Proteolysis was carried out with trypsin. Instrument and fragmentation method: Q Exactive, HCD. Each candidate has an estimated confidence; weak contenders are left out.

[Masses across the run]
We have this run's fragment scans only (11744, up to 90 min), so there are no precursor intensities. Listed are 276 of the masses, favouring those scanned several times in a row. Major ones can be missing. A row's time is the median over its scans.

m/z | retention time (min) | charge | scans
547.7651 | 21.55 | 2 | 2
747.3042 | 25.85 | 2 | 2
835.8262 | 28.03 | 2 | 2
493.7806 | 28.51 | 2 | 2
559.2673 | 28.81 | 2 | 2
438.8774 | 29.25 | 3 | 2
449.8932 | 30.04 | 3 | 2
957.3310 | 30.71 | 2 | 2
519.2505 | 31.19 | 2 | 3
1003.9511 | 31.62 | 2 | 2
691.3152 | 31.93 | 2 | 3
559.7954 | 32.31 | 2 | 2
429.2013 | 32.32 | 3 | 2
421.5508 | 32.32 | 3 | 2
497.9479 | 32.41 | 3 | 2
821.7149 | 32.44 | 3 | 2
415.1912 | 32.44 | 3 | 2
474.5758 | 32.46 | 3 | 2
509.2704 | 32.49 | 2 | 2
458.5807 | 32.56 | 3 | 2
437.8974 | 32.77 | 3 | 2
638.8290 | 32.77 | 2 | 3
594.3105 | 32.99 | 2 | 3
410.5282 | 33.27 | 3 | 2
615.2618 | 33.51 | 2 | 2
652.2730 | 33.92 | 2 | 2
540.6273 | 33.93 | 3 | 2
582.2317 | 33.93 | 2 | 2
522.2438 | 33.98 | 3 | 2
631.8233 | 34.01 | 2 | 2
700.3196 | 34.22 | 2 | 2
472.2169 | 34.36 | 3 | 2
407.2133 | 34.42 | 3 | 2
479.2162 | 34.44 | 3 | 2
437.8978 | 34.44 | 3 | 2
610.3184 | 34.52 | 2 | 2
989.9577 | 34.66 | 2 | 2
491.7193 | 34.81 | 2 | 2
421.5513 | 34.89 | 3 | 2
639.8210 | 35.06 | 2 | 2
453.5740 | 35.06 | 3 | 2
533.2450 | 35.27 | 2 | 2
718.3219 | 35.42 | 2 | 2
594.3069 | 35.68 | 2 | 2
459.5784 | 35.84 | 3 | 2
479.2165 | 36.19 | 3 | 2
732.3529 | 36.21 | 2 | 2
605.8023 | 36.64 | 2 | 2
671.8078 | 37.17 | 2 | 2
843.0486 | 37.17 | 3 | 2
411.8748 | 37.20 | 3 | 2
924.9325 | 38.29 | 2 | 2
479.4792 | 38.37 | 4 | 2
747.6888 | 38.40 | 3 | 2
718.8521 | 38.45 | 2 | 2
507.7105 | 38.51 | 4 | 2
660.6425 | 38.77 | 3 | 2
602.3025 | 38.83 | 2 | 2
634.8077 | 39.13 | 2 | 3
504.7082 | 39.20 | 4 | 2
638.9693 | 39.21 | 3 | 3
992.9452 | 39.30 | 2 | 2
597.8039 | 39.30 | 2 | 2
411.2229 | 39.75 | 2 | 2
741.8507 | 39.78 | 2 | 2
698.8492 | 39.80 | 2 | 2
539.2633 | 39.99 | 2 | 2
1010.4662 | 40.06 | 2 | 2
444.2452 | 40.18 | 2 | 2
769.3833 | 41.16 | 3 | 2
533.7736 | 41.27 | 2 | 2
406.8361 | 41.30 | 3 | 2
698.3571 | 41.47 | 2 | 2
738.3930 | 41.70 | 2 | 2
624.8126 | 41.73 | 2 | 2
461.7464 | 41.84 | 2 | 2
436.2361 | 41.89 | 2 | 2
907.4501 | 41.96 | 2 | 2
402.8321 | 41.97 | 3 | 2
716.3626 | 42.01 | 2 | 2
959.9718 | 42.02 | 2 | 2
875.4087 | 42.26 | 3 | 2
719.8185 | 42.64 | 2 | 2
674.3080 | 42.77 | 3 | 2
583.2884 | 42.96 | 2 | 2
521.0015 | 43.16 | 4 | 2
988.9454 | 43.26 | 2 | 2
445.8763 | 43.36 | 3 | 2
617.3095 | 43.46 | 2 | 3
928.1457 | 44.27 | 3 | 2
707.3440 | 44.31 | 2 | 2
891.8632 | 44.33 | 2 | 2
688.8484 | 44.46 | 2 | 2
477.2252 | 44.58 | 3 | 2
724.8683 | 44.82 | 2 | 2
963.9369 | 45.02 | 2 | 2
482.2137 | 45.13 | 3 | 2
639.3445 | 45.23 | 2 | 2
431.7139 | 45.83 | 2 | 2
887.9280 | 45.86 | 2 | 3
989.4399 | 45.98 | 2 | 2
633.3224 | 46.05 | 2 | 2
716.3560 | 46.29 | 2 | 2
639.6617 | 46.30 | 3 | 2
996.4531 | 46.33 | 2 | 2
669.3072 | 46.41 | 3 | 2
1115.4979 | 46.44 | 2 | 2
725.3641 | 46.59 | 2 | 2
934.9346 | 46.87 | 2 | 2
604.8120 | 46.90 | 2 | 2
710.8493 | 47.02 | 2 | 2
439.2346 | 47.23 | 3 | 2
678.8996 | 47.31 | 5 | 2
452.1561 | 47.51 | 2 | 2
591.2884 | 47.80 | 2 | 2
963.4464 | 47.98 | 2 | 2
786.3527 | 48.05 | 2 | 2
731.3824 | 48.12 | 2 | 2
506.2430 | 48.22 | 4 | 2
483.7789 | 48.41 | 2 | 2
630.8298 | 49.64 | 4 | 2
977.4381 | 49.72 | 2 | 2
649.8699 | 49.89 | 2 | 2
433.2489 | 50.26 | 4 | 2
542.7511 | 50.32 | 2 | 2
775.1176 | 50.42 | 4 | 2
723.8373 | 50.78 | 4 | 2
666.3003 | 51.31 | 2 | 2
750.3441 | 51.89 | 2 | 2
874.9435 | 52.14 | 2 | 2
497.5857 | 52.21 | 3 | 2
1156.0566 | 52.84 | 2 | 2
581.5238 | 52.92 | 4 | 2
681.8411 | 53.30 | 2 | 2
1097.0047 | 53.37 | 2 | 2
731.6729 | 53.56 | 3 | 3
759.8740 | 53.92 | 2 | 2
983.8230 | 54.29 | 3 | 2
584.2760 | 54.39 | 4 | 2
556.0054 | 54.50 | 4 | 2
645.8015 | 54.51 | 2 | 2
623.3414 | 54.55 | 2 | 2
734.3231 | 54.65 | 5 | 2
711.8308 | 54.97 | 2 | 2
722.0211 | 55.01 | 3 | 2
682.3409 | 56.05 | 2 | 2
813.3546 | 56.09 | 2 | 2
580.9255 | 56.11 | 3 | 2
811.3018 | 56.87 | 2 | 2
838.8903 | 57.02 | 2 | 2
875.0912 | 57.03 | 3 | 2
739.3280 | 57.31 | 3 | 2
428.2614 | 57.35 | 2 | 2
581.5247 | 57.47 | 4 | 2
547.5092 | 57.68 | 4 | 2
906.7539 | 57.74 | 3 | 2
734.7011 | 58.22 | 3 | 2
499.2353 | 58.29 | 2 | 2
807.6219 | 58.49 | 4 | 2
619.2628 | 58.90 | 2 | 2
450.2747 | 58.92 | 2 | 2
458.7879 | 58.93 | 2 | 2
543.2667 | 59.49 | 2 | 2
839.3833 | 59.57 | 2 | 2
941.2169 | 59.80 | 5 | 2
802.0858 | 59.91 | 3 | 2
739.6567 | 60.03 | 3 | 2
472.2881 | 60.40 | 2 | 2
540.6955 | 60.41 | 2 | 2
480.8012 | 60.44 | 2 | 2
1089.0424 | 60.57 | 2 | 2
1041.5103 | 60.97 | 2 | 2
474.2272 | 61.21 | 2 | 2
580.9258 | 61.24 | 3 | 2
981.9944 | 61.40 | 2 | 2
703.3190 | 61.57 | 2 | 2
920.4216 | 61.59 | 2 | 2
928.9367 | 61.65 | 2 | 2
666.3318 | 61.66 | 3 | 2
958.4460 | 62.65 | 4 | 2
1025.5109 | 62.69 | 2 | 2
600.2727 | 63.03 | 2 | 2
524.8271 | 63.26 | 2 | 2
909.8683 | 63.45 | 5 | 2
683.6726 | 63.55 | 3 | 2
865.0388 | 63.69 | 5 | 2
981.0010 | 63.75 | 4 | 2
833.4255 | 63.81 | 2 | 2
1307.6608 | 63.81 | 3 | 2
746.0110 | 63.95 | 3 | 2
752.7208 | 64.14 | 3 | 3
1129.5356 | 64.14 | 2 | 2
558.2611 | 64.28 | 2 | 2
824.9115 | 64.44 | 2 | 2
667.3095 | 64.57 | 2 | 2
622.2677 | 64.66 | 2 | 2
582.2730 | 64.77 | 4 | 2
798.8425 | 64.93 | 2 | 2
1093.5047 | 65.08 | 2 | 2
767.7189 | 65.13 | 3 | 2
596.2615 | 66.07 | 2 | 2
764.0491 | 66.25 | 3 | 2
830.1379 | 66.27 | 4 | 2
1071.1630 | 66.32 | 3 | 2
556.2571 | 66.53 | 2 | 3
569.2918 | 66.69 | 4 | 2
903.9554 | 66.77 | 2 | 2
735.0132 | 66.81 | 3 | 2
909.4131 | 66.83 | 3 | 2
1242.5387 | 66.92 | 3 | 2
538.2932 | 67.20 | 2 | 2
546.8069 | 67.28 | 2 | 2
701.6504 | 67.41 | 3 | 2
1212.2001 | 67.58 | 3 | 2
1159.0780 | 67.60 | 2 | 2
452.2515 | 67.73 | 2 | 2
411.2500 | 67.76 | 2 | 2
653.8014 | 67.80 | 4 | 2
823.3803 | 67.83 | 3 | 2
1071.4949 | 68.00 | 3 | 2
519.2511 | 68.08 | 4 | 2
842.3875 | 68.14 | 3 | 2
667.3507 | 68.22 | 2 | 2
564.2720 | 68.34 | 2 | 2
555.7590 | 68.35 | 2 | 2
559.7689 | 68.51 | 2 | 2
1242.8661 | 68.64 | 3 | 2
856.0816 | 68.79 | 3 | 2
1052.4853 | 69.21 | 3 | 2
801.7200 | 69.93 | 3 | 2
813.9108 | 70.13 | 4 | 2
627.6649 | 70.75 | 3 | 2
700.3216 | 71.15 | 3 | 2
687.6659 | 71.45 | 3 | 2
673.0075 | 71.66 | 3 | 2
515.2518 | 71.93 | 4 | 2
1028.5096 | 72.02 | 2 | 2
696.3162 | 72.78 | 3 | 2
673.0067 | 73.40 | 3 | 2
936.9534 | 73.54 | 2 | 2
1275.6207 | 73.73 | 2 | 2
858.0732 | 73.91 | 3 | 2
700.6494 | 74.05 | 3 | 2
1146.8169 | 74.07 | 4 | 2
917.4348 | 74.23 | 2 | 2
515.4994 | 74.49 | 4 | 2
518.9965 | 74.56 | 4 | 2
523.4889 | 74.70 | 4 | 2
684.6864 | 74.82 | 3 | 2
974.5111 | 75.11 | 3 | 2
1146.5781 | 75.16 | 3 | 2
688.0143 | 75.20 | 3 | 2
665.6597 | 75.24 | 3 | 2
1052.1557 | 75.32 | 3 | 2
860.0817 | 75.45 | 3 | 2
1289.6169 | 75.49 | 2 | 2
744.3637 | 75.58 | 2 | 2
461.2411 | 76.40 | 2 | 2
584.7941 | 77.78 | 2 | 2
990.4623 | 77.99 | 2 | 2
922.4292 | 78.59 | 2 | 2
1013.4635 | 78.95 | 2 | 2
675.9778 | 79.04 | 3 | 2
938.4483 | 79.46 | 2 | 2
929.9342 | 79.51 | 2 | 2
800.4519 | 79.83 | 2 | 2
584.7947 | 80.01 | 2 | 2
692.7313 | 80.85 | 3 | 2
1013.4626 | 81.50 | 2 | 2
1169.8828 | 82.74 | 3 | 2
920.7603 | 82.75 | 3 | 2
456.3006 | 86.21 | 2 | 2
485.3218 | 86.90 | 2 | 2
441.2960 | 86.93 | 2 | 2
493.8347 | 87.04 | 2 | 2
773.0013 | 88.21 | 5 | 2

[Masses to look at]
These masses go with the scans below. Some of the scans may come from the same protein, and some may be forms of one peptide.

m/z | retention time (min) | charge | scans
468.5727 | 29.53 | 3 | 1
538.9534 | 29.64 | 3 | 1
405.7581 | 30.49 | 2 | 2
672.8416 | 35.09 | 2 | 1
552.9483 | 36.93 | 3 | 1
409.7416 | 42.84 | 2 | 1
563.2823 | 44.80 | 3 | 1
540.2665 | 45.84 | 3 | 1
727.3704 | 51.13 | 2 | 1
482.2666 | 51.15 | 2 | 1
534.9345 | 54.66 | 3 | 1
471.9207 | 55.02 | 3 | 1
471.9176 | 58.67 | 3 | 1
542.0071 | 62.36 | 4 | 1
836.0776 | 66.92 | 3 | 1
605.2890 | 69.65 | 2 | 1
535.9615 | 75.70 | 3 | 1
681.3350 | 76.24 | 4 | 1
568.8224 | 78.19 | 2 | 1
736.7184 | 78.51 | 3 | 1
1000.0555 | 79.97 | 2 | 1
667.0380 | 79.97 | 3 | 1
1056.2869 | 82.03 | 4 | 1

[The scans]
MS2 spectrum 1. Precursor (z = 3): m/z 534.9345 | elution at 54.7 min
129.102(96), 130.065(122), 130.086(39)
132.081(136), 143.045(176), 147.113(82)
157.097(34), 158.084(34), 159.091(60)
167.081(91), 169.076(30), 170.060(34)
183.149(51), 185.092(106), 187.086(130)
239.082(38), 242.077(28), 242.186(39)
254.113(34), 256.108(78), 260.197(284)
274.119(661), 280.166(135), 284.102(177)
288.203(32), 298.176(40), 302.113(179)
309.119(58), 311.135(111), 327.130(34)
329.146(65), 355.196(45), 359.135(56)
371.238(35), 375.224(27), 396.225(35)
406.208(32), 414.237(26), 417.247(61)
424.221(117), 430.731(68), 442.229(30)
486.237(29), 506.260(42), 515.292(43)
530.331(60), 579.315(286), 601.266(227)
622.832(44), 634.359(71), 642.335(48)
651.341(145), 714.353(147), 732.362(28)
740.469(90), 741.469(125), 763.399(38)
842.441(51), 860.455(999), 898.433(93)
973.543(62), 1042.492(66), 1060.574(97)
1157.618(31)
Rank 1: DWGSPSIPEKMDLK
Estimated probability: 99%
Could also be: -
Peak annotations:
ion	m/z
y_1-H2O	129.102
y_1-NH3	130.086
y_1	147.113
internal-SP-CO	157.097
immonium W	159.091
internal-SP-H2O	167.081
internal-SP	185.092
y_2-H2O	242.186
y_2	260.197
a_2	274.119
internal-PSI-H2O	280.166
b_2-H2O	284.102
internal-PSI	298.176
b_2	302.113
internal-GSPS	329.146
internal-PEK	355.196
b_3	359.135
y_3	375.224
y_7²⁺	430.731
internal-PEKM	486.237
y_4	506.260
y_10²⁺	579.315
internal-PEKMD	601.266
y_11²⁺	622.832
y_5	634.359
y_12-H2O²⁺	642.335
y_12²⁺	651.341
internal-PEKMDL	714.353
y_6	763.399
y_7-H2O	842.441
y_7	860.455
y_8	973.543
y_9	1060.574
y_10	1157.618

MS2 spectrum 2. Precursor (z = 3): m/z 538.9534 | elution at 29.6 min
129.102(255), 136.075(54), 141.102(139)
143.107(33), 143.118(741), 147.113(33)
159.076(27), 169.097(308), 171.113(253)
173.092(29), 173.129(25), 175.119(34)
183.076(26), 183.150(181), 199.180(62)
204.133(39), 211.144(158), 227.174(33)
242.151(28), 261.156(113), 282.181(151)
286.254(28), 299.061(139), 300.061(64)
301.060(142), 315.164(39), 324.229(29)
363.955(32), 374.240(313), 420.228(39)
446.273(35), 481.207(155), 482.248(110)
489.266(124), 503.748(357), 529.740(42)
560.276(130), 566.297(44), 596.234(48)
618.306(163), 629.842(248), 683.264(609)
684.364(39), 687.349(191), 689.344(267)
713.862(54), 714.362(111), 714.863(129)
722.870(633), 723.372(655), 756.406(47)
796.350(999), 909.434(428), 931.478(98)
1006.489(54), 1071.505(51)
Rank 1: GIADKAQNKAEDLGGK
Estimated probability: 99%
Could also be: -
Peak annotations:
ion	m/z
y_1-H2O	129.102
a_2	143.118
y_1	147.113
b_2	171.113
y_2	204.133
b_3	242.151
y_3	261.156
internal-ADK	315.164
y_4	374.240
y_14³⁺	482.248
y_5	489.266
y_6	618.306
y_12²⁺	629.842
b_7	684.364
y_13²⁺	687.349
y_7	689.344
y_14-H2O²⁺	713.862
y_14-NH3²⁺	714.362
y_14-NH3²⁺ isotope	714.863
y_14²⁺	722.870
y_14²⁺ isotope	723.372
y_9	931.478

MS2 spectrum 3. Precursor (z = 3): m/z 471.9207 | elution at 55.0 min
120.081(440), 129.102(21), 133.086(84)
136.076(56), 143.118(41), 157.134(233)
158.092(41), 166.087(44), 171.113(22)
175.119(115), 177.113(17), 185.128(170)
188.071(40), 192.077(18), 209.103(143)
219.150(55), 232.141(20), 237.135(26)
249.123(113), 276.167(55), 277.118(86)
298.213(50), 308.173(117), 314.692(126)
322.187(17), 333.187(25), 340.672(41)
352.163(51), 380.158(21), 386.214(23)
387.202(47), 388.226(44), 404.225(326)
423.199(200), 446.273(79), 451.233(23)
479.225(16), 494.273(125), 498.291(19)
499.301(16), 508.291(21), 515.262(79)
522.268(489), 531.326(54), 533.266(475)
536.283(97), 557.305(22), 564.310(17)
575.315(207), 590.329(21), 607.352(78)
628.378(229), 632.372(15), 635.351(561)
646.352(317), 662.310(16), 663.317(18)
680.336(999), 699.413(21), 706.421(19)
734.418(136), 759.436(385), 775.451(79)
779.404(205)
Rank 1: AHVDVLVFEQTR
Estimated probability: 99%
Could also be: -
Peak annotations:
ion	m/z
immonium F	120.081
y_1-NH3	158.092
y_1	175.119
b_2	209.103
internal-HV	237.135
internal-FE-CO	249.123
y_2	276.167
internal-FE	277.118
b_3	308.173
y_5²⁺	340.672
internal-HVD	352.163
y_3-H2O	386.214
y_3-NH3	387.202
y_3	404.225
b_4	423.199
internal-HVDV	451.233
a_5	494.273
y_4-H2O	515.262
b_5	522.268
y_4	533.266
b_6	635.351
y_5	680.336
a_7	706.421
b_7	734.418
y_6	779.404

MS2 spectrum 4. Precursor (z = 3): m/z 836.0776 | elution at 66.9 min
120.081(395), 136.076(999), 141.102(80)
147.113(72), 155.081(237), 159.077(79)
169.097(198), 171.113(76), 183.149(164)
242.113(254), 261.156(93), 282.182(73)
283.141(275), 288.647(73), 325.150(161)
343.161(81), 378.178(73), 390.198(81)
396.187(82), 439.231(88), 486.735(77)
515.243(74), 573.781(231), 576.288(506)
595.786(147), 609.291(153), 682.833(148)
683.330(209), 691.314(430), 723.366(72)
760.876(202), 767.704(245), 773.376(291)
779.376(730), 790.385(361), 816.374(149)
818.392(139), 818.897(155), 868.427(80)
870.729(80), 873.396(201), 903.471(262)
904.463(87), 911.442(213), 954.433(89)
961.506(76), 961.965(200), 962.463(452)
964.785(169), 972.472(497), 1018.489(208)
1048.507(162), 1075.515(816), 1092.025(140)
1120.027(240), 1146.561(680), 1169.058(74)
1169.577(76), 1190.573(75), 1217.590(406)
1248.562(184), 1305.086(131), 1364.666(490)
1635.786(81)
Rank 1: VAPGSTATSVDGVFAAGDLVDHTYR
Estimated probability: 99%
Could also be: -
Peak annotations:
ion	m/z
immonium F	120.081
immonium Y	136.076
internal-AP-CO	141.102
internal-PG	155.081
internal-AP	169.097
b_2	171.113
internal-PGS	242.113
y_4²⁺	288.647
internal-PGST	343.161
y_3	439.231
internal-PGSTAT	515.243
y_10²⁺	573.781
y_4	576.288
y_11²⁺	609.291
y_12²⁺	682.833
y_12²⁺ isotope	683.330
y_5	691.314
y_13-H2O²⁺	723.366
y_14²⁺	760.876
y_23³⁺	779.376
y_6	790.385
y_15²⁺	818.392
y_15²⁺ isotope	818.897
y_7	903.471
y_17²⁺	911.442
y_18²⁺	961.965
y_18²⁺ isotope	962.463
y_8	1018.489
y_9	1075.515
y_22²⁺	1120.027
y_10	1146.561
y_11	1217.590
y_12	1364.666
y_15	1635.786

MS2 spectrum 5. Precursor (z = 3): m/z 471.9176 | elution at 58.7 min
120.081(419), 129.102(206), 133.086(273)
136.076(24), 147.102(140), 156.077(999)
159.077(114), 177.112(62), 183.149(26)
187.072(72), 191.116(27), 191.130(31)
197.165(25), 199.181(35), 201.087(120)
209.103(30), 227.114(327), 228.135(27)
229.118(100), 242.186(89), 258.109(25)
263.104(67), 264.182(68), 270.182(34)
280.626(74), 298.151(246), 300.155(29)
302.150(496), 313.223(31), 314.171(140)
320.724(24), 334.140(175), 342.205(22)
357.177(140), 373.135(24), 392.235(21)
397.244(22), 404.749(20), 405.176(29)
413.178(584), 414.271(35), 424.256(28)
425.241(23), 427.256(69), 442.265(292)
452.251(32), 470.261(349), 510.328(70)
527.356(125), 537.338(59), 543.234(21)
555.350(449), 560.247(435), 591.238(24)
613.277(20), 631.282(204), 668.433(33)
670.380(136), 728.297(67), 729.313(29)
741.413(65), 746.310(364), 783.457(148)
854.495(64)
Rank 1: IKAEIIDAFDAAH
Estimated probability: 99%
Could also be: -
Peak annotations:
ion	m/z
immonium F	120.081
y_1	156.077
internal-DA-CO	159.077
internal-DA	187.072
internal-AE	201.087
y_2-H2O	209.103
y_2	227.114
internal-ID	229.118
b_2	242.186
internal-DAA	258.109
internal-FD	263.104
y_5²⁺	280.626
y_3	298.151
internal-IDA	300.155
b_3	313.223
internal-AEI	314.171
internal-DAF	334.140
internal-IID	342.205
b_7²⁺	392.235
internal-AFDA	405.176
y_4	413.178
a_4	414.271
b_4-H2O	424.256
b_4-NH3	425.241
internal-AEII	427.256
b_4	442.265
a_5	527.356
b_5-H2O	537.338
b_5	555.350
y_5	560.247
y_6-H2O	613.277
y_6	631.282
b_6	668.433
y_7-H2O	728.297
y_7	746.310
b_7	783.457
b_8	854.495

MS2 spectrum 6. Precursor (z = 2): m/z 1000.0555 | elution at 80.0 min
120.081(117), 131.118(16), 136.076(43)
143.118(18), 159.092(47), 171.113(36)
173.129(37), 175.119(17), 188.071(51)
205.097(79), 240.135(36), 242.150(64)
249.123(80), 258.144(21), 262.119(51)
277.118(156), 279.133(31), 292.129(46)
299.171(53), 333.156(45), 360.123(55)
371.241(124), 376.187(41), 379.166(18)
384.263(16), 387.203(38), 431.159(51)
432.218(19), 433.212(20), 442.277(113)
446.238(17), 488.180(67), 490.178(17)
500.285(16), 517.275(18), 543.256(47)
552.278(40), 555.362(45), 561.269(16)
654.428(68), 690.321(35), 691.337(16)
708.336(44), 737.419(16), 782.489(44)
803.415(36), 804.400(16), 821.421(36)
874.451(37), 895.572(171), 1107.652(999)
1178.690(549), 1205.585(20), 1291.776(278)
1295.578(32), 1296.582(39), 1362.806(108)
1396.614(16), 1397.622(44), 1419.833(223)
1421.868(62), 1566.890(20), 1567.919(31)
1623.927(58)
Rank 1: FEVGFGALAPDLQVIAPVR
Estimated probability: 99%
Could also be: -
Peak annotations:
ion	m/z
immonium F	120.081
y_1	175.119
internal-GF	205.097
internal-LQ	242.150
a_2	249.123
internal-GFG	262.119
b_2	277.118
internal-GFGA	333.156
y_3	371.241
b_3	376.187
b_4	433.212
y_4	442.277
y_5	555.362
y_6	654.428
b_7-H2O	690.321
b_7	708.336
y_7	782.489
b_8-H2O	803.415
b_8	821.421
b_9-H2O	874.451
y_8	895.572
y_10	1107.652
y_11	1178.690
y_12	1291.776
y_13	1362.806
y_14	1419.833
y_15	1566.890
y_16	1623.927

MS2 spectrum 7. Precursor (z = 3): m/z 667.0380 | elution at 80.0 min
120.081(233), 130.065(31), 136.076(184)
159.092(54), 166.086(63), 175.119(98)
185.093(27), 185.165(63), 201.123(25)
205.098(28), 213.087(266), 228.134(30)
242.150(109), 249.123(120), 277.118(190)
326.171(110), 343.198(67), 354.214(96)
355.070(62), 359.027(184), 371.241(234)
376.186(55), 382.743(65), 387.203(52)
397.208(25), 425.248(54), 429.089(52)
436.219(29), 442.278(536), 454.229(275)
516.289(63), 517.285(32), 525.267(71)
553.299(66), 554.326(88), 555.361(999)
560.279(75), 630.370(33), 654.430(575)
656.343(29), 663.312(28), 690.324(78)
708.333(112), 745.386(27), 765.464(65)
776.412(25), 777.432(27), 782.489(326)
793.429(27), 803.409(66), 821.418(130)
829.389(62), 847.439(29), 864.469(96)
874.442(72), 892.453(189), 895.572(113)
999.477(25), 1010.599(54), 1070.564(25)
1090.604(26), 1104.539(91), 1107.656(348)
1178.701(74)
Same neutral mass as scan 6, in a different charge state and at about the same time. Shared peaks include that scan's y_3, y_4, y_5, y_6, y_7, y_8, y_10 and y_11.
Rank 1: FEVGFGALAPDLQVIAPVR
Estimated probability: 99%
Could also be: -
Peak annotations:
ion	m/z
immonium F	120.081
y_1	175.119
internal-PD-CO	185.093
internal-GF	205.098
internal-PD	213.087
internal-QV	228.134
internal-LQ	242.150
a_2	249.123
b_2	277.118
internal-PDL	326.171
y_3-NH3	354.214
y_3	371.241
b_3	376.186
internal-LAPD	397.208
y_4-NH3	425.248
y_4	442.278
internal-PDLQ	454.229
internal-PDLQV	553.299
y_10²⁺	554.326
y_5	555.361
y_6	654.430
b_7-H2O	690.324
b_7	708.333
y_7-NH3	765.464
y_7	782.489
a_8	793.429
b_8-H2O	803.409
b_8	821.418
b_9-H2O	874.442
b_9	892.453
y_8	895.572
y_9	1010.599
b_11	1104.539
y_10	1107.656
y_11	1178.701

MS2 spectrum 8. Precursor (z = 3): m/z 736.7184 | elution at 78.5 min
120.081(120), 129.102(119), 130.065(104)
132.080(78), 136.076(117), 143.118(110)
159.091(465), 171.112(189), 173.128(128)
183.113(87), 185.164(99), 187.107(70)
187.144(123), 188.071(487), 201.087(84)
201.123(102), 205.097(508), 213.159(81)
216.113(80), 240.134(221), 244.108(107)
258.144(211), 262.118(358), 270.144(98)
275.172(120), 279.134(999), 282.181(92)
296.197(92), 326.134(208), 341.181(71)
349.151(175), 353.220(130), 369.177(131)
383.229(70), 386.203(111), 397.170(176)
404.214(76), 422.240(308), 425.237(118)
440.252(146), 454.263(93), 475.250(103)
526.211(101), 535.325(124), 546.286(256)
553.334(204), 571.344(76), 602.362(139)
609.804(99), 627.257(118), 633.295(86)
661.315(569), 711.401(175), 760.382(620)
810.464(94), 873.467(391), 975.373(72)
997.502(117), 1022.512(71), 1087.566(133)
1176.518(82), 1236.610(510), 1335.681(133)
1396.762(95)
Rank 1: (pyro)-QVDAETGKPLVDVIVDAAEQK
Estimated probability: 99%
Could also be: -
Peak annotations:
ion	m/z
y_1-H2O	129.102
a_2	183.113
y_2-NH3	258.144
y_2	275.172
b_3	326.134
a_4	369.177
y_3-H2O	386.203
b_4	397.170
y_3	404.214
internal-PLVD	425.237
y_4	475.250
b_5	526.211
y_5	546.286
b_12-H2O²⁺	609.804
b_6	627.257
y_6	661.315
y_7	760.382
y_8	873.467
b_10	1022.512
y_10	1087.566
b_12	1236.610
b_13	1335.681
y_13	1396.762

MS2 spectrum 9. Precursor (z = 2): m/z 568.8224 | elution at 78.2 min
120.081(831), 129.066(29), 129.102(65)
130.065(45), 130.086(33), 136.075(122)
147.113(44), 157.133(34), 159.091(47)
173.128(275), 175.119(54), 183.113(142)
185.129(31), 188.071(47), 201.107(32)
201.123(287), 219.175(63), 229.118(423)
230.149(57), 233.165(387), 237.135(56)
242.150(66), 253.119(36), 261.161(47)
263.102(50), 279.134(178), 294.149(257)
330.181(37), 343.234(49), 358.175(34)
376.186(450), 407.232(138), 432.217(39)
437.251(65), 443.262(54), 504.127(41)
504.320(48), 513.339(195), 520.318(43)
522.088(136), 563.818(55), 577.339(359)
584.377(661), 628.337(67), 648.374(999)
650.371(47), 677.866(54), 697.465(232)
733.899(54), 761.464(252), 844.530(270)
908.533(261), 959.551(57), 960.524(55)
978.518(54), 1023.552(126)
Rank 1: LDFIAGLLM(ox)K
Estimated probability: 99%
Could also be: -
Peak annotations:
ion	m/z
immonium F	120.081
internal-AG	129.066
y_1-H2O	129.102
y_1-NH3	130.086
y_1	147.113
internal-IA-CO	157.133
internal-IA	185.129
a_2	201.123
b_2	229.118
y_2-CH4SO	230.149
internal-FI-CO	233.165
internal-IAG	242.150
internal-FI	261.161
internal-DF	263.102
y_2	294.149
y_3-CH4SO	343.234
b_3-H2O	358.175
b_3	376.186
y_3	407.232
y_5-CH4SO	513.339
y_4	520.318
y_5	577.339
y_6-CH4SO	584.377
y_6	648.374
y_7-CH4SO	697.465
y_7	761.464
y_8-CH4SO	844.530
y_8	908.533
y_9-CH4SO	959.551
y_9	1023.552

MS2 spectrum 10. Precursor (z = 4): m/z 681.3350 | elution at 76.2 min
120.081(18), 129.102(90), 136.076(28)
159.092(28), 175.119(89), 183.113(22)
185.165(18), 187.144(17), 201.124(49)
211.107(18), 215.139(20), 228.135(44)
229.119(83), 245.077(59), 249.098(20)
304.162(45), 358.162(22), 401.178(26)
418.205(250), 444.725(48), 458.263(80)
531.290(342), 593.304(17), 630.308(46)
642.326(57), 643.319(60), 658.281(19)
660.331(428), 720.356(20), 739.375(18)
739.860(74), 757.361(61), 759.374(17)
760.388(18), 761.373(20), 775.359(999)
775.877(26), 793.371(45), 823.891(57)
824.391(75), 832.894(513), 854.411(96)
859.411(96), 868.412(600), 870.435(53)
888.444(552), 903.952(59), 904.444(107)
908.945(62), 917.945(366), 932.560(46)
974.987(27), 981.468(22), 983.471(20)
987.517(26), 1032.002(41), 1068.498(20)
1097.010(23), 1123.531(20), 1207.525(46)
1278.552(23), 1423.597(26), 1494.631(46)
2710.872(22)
Rank 1: KLTDGDYTLDREAADAVLDEINER
Estimated probability: 99%
Could also be: -
Peak annotations:
ion	m/z
immonium Y	136.076
y_1	175.119
internal-LT-CO	187.144
internal-LD-CO	201.124
internal-LT	215.139
internal-IN	228.135
internal-LD	229.119
internal-DE	245.077
y_2	304.162
internal-LDE	358.162
y_3-NH3	401.178
y_3	418.205
y_7²⁺	444.725
b_4	458.263
y_4	531.290
b_6	630.308
y_5-H2O	642.326
y_5	660.331
b_13²⁺	739.860
y_6	775.359
b_7	793.371
b_15-H2O²⁺	823.891
b_15-H2O²⁺ isotope	824.391
b_15²⁺	832.894
b_16-H2O²⁺	859.411
b_16²⁺	868.412
y_7-H2O	870.435
y_7	888.444
b_17-H2O²⁺	908.945
b_17²⁺	917.945
y_8	987.517
b_19²⁺	1032.002

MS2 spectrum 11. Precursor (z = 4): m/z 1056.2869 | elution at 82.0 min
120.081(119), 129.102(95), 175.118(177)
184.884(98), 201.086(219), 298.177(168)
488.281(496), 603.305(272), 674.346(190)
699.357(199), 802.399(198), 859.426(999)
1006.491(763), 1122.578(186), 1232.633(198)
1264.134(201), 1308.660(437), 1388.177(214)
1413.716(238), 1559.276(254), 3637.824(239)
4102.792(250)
Rank 1: EAVTTLGGDPNKVNPLSPADM(ox)VIDHSVILDVFGQADALER picked at isotope +2
Estimated probability: 45%
Could also be: EAVTTLGGDPN(deam)KVNPLSPADM(ox)VIDHSVILDVFGQADALER picked at isotope +1 (20%); EAVTTLGGDPNKVN(deam)PLSPADM(ox)VIDHSVILDVFGQADALER picked at isotope +1 (15%); EAVTTLGGDPNKVNPLSPADMVIDH(ox)SVILDVFGQADALER picked at isotope +2 (5%); other (15%)
Peak annotations (first sequence):
ion	m/z
immonium F	120.081
y_1	175.118
b_2	201.086
internal-PLS	298.177
y_4	488.281
y_5	603.305
y_6	674.346
y_7	802.399
y_8	859.426
y_9	1006.491
y_20²⁺	1122.578
y_23²⁺	1264.134

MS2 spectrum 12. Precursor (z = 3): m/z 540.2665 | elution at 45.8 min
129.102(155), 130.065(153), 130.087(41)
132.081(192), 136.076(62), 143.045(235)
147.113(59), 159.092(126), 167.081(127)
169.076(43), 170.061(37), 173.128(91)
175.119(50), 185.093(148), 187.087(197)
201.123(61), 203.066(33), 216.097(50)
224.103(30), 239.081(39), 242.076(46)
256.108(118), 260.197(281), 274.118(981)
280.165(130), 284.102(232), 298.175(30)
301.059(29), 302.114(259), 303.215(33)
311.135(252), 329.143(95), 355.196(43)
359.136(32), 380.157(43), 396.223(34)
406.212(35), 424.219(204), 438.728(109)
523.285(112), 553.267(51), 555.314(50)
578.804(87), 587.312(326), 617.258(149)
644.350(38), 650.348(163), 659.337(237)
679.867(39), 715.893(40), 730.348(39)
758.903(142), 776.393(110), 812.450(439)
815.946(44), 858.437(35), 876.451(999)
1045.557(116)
Compared with scan 1, this peptide measures about 16.00 Da heavier. The peaks in common include that scan's b_2, b_3, y_1 and y_2. Shifted by that mass, divided by the ion's charge: scan 1's y_5 to 650.348, y_7 to 876.451, y_7²⁺ to 438.728, y_10²⁺ to 587.312, y_12²⁺ to 659.337.
Rank 1: DWGSPSIPEKM(ox)DLK
Estimated probability: 99%
Could also be: -
Peak annotations:
ion	m/z
y_1-H2O	129.102
y_1-NH3	130.087
y_1	147.113
immonium W	159.092
internal-SP-H2O	167.081
internal-SI-CO	173.128
internal-SP	185.093
internal-SI	201.123
y_2	260.197
a_2	274.118
internal-PSI-H2O	280.165
b_2-H2O	284.102
internal-PSI	298.175
b_2	302.114
internal-GSPS	329.143
internal-PEK	355.196
b_3	359.136
y_7²⁺	438.728
y_10-CH4SO²⁺	555.314
y_10-NH3²⁺	578.804
y_10²⁺	587.312
internal-PEKM(ox)D	617.258
y_5	650.348
y_12²⁺	659.337
internal-PEKM(ox)DL	730.348
y_7-CH4SO	812.450
y_7-H2O	858.437
y_7	876.451

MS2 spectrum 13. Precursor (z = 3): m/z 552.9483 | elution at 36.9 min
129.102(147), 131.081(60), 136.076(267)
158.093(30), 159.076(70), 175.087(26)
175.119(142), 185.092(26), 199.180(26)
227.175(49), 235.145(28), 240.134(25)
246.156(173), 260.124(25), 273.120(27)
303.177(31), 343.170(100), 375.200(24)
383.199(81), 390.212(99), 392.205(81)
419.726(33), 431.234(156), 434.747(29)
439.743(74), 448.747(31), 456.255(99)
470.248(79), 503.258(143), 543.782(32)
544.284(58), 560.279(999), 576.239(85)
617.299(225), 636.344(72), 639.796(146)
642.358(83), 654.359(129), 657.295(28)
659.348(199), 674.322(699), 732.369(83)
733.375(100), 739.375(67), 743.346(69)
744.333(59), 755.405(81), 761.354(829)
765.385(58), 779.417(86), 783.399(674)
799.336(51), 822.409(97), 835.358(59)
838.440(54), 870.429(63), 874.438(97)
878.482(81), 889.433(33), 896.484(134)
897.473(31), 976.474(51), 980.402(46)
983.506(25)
Rank 1: ADRLPTELSGGEQQR
Estimated probability: 99%
Could also be: -
Peak annotations:
ion	m/z
y_1-NH3	158.093
a_2	159.076
y_1	175.119
y_2	303.177
b_3	343.170
b_7-H2O²⁺	383.199
b_7²⁺	392.205
y_3	431.234
b_8-H2O²⁺	439.743
b_8²⁺	448.747
b_4	456.255
y_4	560.279
y_5	617.299
b_6-H2O	636.344
b_6	654.359
y_6-NH3	657.295
y_6	674.322
y_7-H2O	743.346
y_7-NH3	744.333
a_7	755.405
y_7	761.354
b_7-H2O	765.385
b_7	783.399
y_8	874.438
b_8-H2O	878.482
b_8	896.484
b_9	983.506

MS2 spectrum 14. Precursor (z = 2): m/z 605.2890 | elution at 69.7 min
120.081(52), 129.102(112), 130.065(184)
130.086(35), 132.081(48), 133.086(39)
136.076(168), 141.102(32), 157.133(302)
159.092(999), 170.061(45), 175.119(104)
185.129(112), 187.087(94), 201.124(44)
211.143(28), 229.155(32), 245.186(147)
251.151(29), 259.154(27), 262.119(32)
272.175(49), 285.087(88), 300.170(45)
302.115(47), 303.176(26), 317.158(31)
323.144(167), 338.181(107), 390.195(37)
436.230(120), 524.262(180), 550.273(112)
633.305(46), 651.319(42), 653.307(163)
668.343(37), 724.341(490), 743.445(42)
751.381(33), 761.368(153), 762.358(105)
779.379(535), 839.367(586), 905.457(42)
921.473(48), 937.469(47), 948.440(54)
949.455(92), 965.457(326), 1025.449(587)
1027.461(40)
Rank 1: ALWDAEWYR
Estimated probability: 99%
Could also be: -
Peak annotations:
ion	m/z
immonium Y	136.076
a_2	157.133
immonium W	159.092
y_1	175.119
b_2	185.129
internal-LW-CO	272.175
internal-LW	300.170
internal-WD	302.115
y_2	338.181
y_3	524.262
y_4	653.307
y_5	724.341
y_6	839.367
y_7	1025.449

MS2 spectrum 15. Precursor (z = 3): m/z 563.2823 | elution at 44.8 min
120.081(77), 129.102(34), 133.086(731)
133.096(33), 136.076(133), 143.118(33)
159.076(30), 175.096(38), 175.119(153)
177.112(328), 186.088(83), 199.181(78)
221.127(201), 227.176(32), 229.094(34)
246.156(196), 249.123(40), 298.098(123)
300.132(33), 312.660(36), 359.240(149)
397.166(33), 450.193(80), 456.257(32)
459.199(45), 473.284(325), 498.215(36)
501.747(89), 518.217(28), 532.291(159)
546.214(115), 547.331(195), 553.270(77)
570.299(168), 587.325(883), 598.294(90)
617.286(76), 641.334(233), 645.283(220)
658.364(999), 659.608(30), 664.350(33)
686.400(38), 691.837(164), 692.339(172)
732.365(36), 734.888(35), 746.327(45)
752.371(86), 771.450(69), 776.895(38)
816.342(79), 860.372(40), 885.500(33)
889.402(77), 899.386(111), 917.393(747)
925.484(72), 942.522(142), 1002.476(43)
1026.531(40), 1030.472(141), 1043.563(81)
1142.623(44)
Rank 1: TFC(cam)HVTGGGLANNLAR
Estimated probability: 99%
Could also be: -
Peak annotations:
ion	m/z
immonium F	120.081
internal-TG	159.076
y_1	175.119
internal-AN	186.088
a_2	221.127
internal-NN	229.094
y_2	246.156
b_2	249.123
internal-C(cam)H	298.098
internal-ANN	300.132
y_3	359.240
internal-C(cam)HV	397.166
b_9-H2O²⁺	450.193
y_4-NH3	456.257
b_9²⁺	459.199
y_4	473.284
internal-C(cam)HVT	498.215
a_4	518.217
b_4	546.214
y_5-NH3	570.299
y_5	587.325
a_5	617.286
y_6-NH3	641.334
b_5	645.283
y_6	658.364
b_6	746.327
y_7	771.450
b_8	860.372
y_9	885.500
a_9	889.402
b_9-H2O	899.386
b_9	917.393
y_10-NH3	925.484
y_10	942.522
a_10	1002.476
y_11-NH3	1026.531
b_10	1030.472
y_11	1043.563
y_12	1142.623

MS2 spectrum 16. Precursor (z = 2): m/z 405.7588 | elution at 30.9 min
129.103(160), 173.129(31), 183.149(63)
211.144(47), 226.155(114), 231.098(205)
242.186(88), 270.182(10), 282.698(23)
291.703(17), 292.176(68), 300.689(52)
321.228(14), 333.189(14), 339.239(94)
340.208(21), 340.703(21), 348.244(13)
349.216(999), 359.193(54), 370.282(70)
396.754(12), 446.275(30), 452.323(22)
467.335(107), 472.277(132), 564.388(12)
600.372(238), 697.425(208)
Rank 1: IPVTPVGK
Estimated probability: 25%
Could also be: other (75%)
Peak annotations:
ion	m/z
y_1-H2O	129.103
a_2	183.149
b_2	211.144
y_6-NH3²⁺	292.176
y_6²⁺	300.689
y_7-H2O²⁺	340.208
y_7-NH3²⁺	340.703
y_7²⁺	349.216
prec-H2O²⁺	396.754
y_6	600.372
y_7	697.425

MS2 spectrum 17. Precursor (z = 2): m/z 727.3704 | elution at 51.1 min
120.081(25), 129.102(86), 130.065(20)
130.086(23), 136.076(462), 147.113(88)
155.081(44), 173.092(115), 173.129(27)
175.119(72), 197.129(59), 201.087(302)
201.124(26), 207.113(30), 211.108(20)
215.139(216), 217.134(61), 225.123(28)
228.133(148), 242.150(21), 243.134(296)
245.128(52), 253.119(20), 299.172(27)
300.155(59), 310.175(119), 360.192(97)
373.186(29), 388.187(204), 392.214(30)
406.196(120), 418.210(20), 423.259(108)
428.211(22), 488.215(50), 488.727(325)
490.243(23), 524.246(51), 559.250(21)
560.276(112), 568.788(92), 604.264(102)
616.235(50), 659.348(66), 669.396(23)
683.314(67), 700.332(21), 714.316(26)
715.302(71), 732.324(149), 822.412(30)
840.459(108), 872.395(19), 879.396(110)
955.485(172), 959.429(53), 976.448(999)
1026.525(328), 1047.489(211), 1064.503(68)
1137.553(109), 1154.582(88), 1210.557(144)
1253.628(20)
Rank 1: AEVQADGNFVIYK
Estimated probability: 99%
Could also be: -
Peak annotations:
ion	m/z
immonium F	120.081
y_1-H2O	129.102
y_1-NH3	130.086
immonium Y	136.076
y_1	147.113
a_2	173.092
b_2	201.087
internal-VQA	299.172
b_3	300.155
y_2	310.175
internal-GNFV	418.210
y_3	423.259
b_4	428.211
y_10-H2O²⁺	568.788
y_5	669.396
y_7	840.459
y_8	955.485
y_9	1026.525
y_10-NH3	1137.553
y_10	1154.582
Likely also present: ELYAPFQDNAER, charge 2, m/z 726.84; its peaks: y_1 175.119, b_2 243.134, b_3 406.196, y_5 604.264, y_6 732.324, y_7 879.396, y_8 976.448, y_9 1047.489

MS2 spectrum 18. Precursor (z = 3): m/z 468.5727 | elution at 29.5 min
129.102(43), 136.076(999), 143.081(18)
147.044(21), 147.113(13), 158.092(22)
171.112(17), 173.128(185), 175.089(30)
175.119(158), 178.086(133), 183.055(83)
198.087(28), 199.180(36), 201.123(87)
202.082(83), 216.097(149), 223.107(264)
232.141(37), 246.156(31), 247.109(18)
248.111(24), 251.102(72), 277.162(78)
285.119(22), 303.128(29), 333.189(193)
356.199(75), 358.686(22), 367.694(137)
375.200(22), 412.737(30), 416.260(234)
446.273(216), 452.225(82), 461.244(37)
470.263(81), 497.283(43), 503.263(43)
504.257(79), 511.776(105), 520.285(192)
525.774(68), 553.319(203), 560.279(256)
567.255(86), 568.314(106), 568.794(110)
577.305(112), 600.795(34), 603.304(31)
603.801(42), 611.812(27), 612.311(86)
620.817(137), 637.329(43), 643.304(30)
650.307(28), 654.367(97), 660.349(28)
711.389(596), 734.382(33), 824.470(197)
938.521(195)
Rank 1: YSNTNLGTHGAIR
Estimated probability: 99%
Could also be: -
Peak annotations:
ion	m/z
immonium Y	136.076
y_1-NH3	158.092
internal-LG	171.112
y_1	175.119
internal-NT-H2O	198.087
internal-SN	202.082
internal-NT	216.097
a_2	223.107
b_2	251.102
y_5²⁺	277.162
internal-SNT-H2O	285.119
internal-SNT	303.128
y_7²⁺	356.199
y_8²⁺	412.737
y_4	416.260
y_9-NH3²⁺	461.244
y_10-NH3²⁺	511.776
y_10²⁺	520.285
y_5	553.319
y_11-NH3²⁺	568.794
y_11²⁺	577.305
y_12-H2O²⁺	611.812
y_12-NH3²⁺	612.311
y_12²⁺	620.817
y_6	654.367
y_7	711.389
y_8	824.470
y_9	938.521

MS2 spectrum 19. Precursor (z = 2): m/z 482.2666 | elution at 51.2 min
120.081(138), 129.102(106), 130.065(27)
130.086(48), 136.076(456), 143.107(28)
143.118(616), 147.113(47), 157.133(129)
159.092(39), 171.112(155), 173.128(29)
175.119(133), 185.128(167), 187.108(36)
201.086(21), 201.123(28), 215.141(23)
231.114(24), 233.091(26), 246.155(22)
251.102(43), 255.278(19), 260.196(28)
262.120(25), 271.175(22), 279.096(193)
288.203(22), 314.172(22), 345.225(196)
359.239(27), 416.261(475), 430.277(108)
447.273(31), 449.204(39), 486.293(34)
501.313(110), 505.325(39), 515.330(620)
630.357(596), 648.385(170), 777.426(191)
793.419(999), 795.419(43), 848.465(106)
Rank 1: GIYDVAGLR
Estimated probability: 99%
Could also be: -
Peak annotations:
ion	m/z
immonium Y	136.076
a_2	143.118
b_2	171.112
y_1	175.119
internal-YD-CO	251.102
y_2-NH3	271.175
internal-YD	279.096
y_2	288.203
y_3	345.225
y_4	416.261
b_4	449.204
y_5	515.330
y_6	630.357
y_7	793.419

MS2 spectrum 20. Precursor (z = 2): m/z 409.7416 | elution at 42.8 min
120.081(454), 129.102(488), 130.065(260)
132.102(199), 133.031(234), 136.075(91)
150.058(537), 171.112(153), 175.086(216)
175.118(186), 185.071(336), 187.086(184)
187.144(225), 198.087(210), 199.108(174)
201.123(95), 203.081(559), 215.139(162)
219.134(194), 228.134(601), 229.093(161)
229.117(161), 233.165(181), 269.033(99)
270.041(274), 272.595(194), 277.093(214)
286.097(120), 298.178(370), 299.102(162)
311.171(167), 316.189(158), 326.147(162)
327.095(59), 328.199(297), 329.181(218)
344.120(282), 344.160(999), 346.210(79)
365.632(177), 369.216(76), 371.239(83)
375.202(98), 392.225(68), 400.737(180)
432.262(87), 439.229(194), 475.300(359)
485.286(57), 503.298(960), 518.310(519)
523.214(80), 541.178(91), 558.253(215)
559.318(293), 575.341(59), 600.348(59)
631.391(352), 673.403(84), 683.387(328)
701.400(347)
Rank 1: KVGFAPTV
Estimated probability: 70%
Could also be: other (30%)
Peak annotations:
ion	m/z
immonium F	120.081
y_2-H2O	201.123
y_2	219.134
y_3-H2O	298.178
y_3	316.189
y_4-H2O	369.216
internal-VGFA	375.202
prec-H2O²⁺	400.737
b_4	432.262
b_5-H2O	485.286
b_5	503.298
b_6	600.348
a_7	673.403
b_7-H2O	683.387
b_7	701.400

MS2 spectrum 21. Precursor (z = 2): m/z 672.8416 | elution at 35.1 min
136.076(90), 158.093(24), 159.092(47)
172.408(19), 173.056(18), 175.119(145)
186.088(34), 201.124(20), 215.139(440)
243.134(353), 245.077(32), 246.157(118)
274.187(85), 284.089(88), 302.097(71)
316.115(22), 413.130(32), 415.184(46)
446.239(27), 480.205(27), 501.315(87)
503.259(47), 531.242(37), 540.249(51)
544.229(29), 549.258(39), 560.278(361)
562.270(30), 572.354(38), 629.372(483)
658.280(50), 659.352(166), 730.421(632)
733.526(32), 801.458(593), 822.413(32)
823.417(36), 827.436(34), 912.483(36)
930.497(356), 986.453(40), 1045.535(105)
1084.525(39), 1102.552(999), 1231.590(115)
Rank 1: LEGDEATGANIVR
Estimated probability: 99%
Could also be: -
Peak annotations:
ion	m/z
y_1-NH3	158.093
internal-GD	173.056
y_1	175.119
internal-AN	186.088
a_2	215.139
b_2	243.134
internal-DE	245.077
y_2	274.187
internal-EGD-H2O	284.089
internal-EGD	302.097
internal-DEA	316.115
b_4	415.184
y_4	501.315
b_5	544.229
y_5	572.354
y_6	629.372
y_7	730.421
y_8	801.458
y_9-H2O	912.483
y_9	930.497
y_10	1045.535
y_11-H2O	1084.525
y_11	1102.552
y_12	1231.590

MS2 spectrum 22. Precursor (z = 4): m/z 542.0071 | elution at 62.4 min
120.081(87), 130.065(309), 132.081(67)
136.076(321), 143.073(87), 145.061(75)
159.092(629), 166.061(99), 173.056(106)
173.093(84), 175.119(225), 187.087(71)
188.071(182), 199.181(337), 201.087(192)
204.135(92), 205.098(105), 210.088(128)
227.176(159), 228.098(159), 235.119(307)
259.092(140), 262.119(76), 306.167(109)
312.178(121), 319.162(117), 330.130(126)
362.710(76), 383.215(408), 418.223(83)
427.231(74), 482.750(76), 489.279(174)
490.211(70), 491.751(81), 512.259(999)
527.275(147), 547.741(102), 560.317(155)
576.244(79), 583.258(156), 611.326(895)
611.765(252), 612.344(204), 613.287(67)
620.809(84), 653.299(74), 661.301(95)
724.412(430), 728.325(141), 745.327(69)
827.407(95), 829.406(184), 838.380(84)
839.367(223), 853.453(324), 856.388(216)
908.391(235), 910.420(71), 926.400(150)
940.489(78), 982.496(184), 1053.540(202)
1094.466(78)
Rank 1: DGTPHPTGYWAEELVEAHR
Estimated probability: 99%
Could also be: -
Peak annotations:
ion	m/z
immonium Y	136.076
a_2	145.061
immonium W	159.092
b_2	173.056
internal-AE-CO	173.093
y_1	175.119
internal-AE	201.087
internal-PH	235.119
internal-EE	259.092
y_5²⁺	306.167
y_2	312.178
internal-AEE	330.130
y_6²⁺	362.710
y_3	383.215
y_7-H2O²⁺	418.223
y_7²⁺	427.231
y_8-H2O²⁺	482.750
y_8²⁺	491.751
y_4	512.259
y_9²⁺	527.275
b_10-H2O²⁺	547.741
b_11-H2O²⁺	583.258
y_5	611.326
y_6	724.412
b_8-H2O	745.327
y_14²⁺	829.406
y_7	853.453
b_9-H2O	908.391
b_9	926.400
y_8	982.496
y_9	1053.540
b_10-H2O	1094.466

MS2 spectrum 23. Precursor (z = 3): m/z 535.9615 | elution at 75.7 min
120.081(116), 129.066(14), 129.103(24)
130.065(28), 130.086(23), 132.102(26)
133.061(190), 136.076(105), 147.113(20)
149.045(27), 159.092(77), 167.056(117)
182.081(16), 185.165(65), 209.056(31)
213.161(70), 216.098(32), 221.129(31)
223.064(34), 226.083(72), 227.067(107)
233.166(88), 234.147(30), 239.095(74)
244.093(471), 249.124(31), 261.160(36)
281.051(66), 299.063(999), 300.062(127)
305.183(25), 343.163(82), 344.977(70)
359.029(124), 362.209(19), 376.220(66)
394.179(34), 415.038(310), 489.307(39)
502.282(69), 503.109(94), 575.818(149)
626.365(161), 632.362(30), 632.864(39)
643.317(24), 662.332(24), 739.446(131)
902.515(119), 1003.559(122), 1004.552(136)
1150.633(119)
Rank 1: DQVLFTYLHLAASK
Estimated probability: 99%
Could also be: -
Peak annotations:
ion	m/z
immonium F	120.081
y_1-H2O	129.103
y_1-NH3	130.086
immonium Y	136.076
y_1	147.113
internal-VL-CO	185.165
internal-VL	213.161
a_2	216.098
internal-FT-CO	221.129
b_2-H2O	226.083
b_2-NH3	227.067
internal-LF-CO	233.166
y_2	234.147
b_2	244.093
internal-FT	249.124
internal-LF	261.160
y_3	305.183
b_3	343.163
internal-LFT	362.209
y_4	376.220
y_5	489.307
y_9²⁺	502.282
y_10²⁺	575.818
y_6	626.365
y_11²⁺	632.362
y_11²⁺ isotope	632.864
y_7	739.446
y_8	902.515
y_9	1003.559
y_10	1150.633

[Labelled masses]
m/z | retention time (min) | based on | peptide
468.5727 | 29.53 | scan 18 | YSNTNLGTHGAIR
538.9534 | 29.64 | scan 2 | GIADKAQNKAEDLGGK
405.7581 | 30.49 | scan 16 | IPVTPVGK (only a guess)
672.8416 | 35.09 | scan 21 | LEGDEATGANIVR
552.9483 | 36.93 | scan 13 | ADRLPTELSGGEQQR
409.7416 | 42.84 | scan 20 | KVGFAPTV (uncertain)
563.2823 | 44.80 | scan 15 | TFC(cam)HVTGGGLANNLAR
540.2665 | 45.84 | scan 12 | DWGSPSIPEKM(ox)DLK
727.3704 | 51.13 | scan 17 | AEVQADGNFVIYK
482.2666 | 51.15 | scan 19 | GIYDVAGLR
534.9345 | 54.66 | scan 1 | DWGSPSIPEKMDLK
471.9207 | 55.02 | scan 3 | AHVDVLVFEQTR
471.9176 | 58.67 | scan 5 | IKAEIIDAFDAAH
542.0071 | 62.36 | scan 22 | DGTPHPTGYWAEELVEAHR
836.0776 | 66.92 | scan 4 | VAPGSTATSVDGVFAAGDLVDHTYR
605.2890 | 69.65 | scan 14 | ALWDAEWYR
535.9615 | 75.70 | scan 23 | DQVLFTYLHLAASK
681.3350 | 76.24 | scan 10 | KLTDGDYTLDREAADAVLDEINER
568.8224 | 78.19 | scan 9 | LDFIAGLLM(ox)K
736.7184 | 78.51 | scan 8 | (pyro)-QVDAETGKPLVDVIVDAAEQK
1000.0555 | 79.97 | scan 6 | FEVGFGALAPDLQVIAPVR
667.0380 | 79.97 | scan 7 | FEVGFGALAPDLQVIAPVR
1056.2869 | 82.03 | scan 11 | EAVTTLGGDPNKVNPLSPADM(ox)VIDHSVILDVFGQADALER picked at isotope +2 (modification uncertain)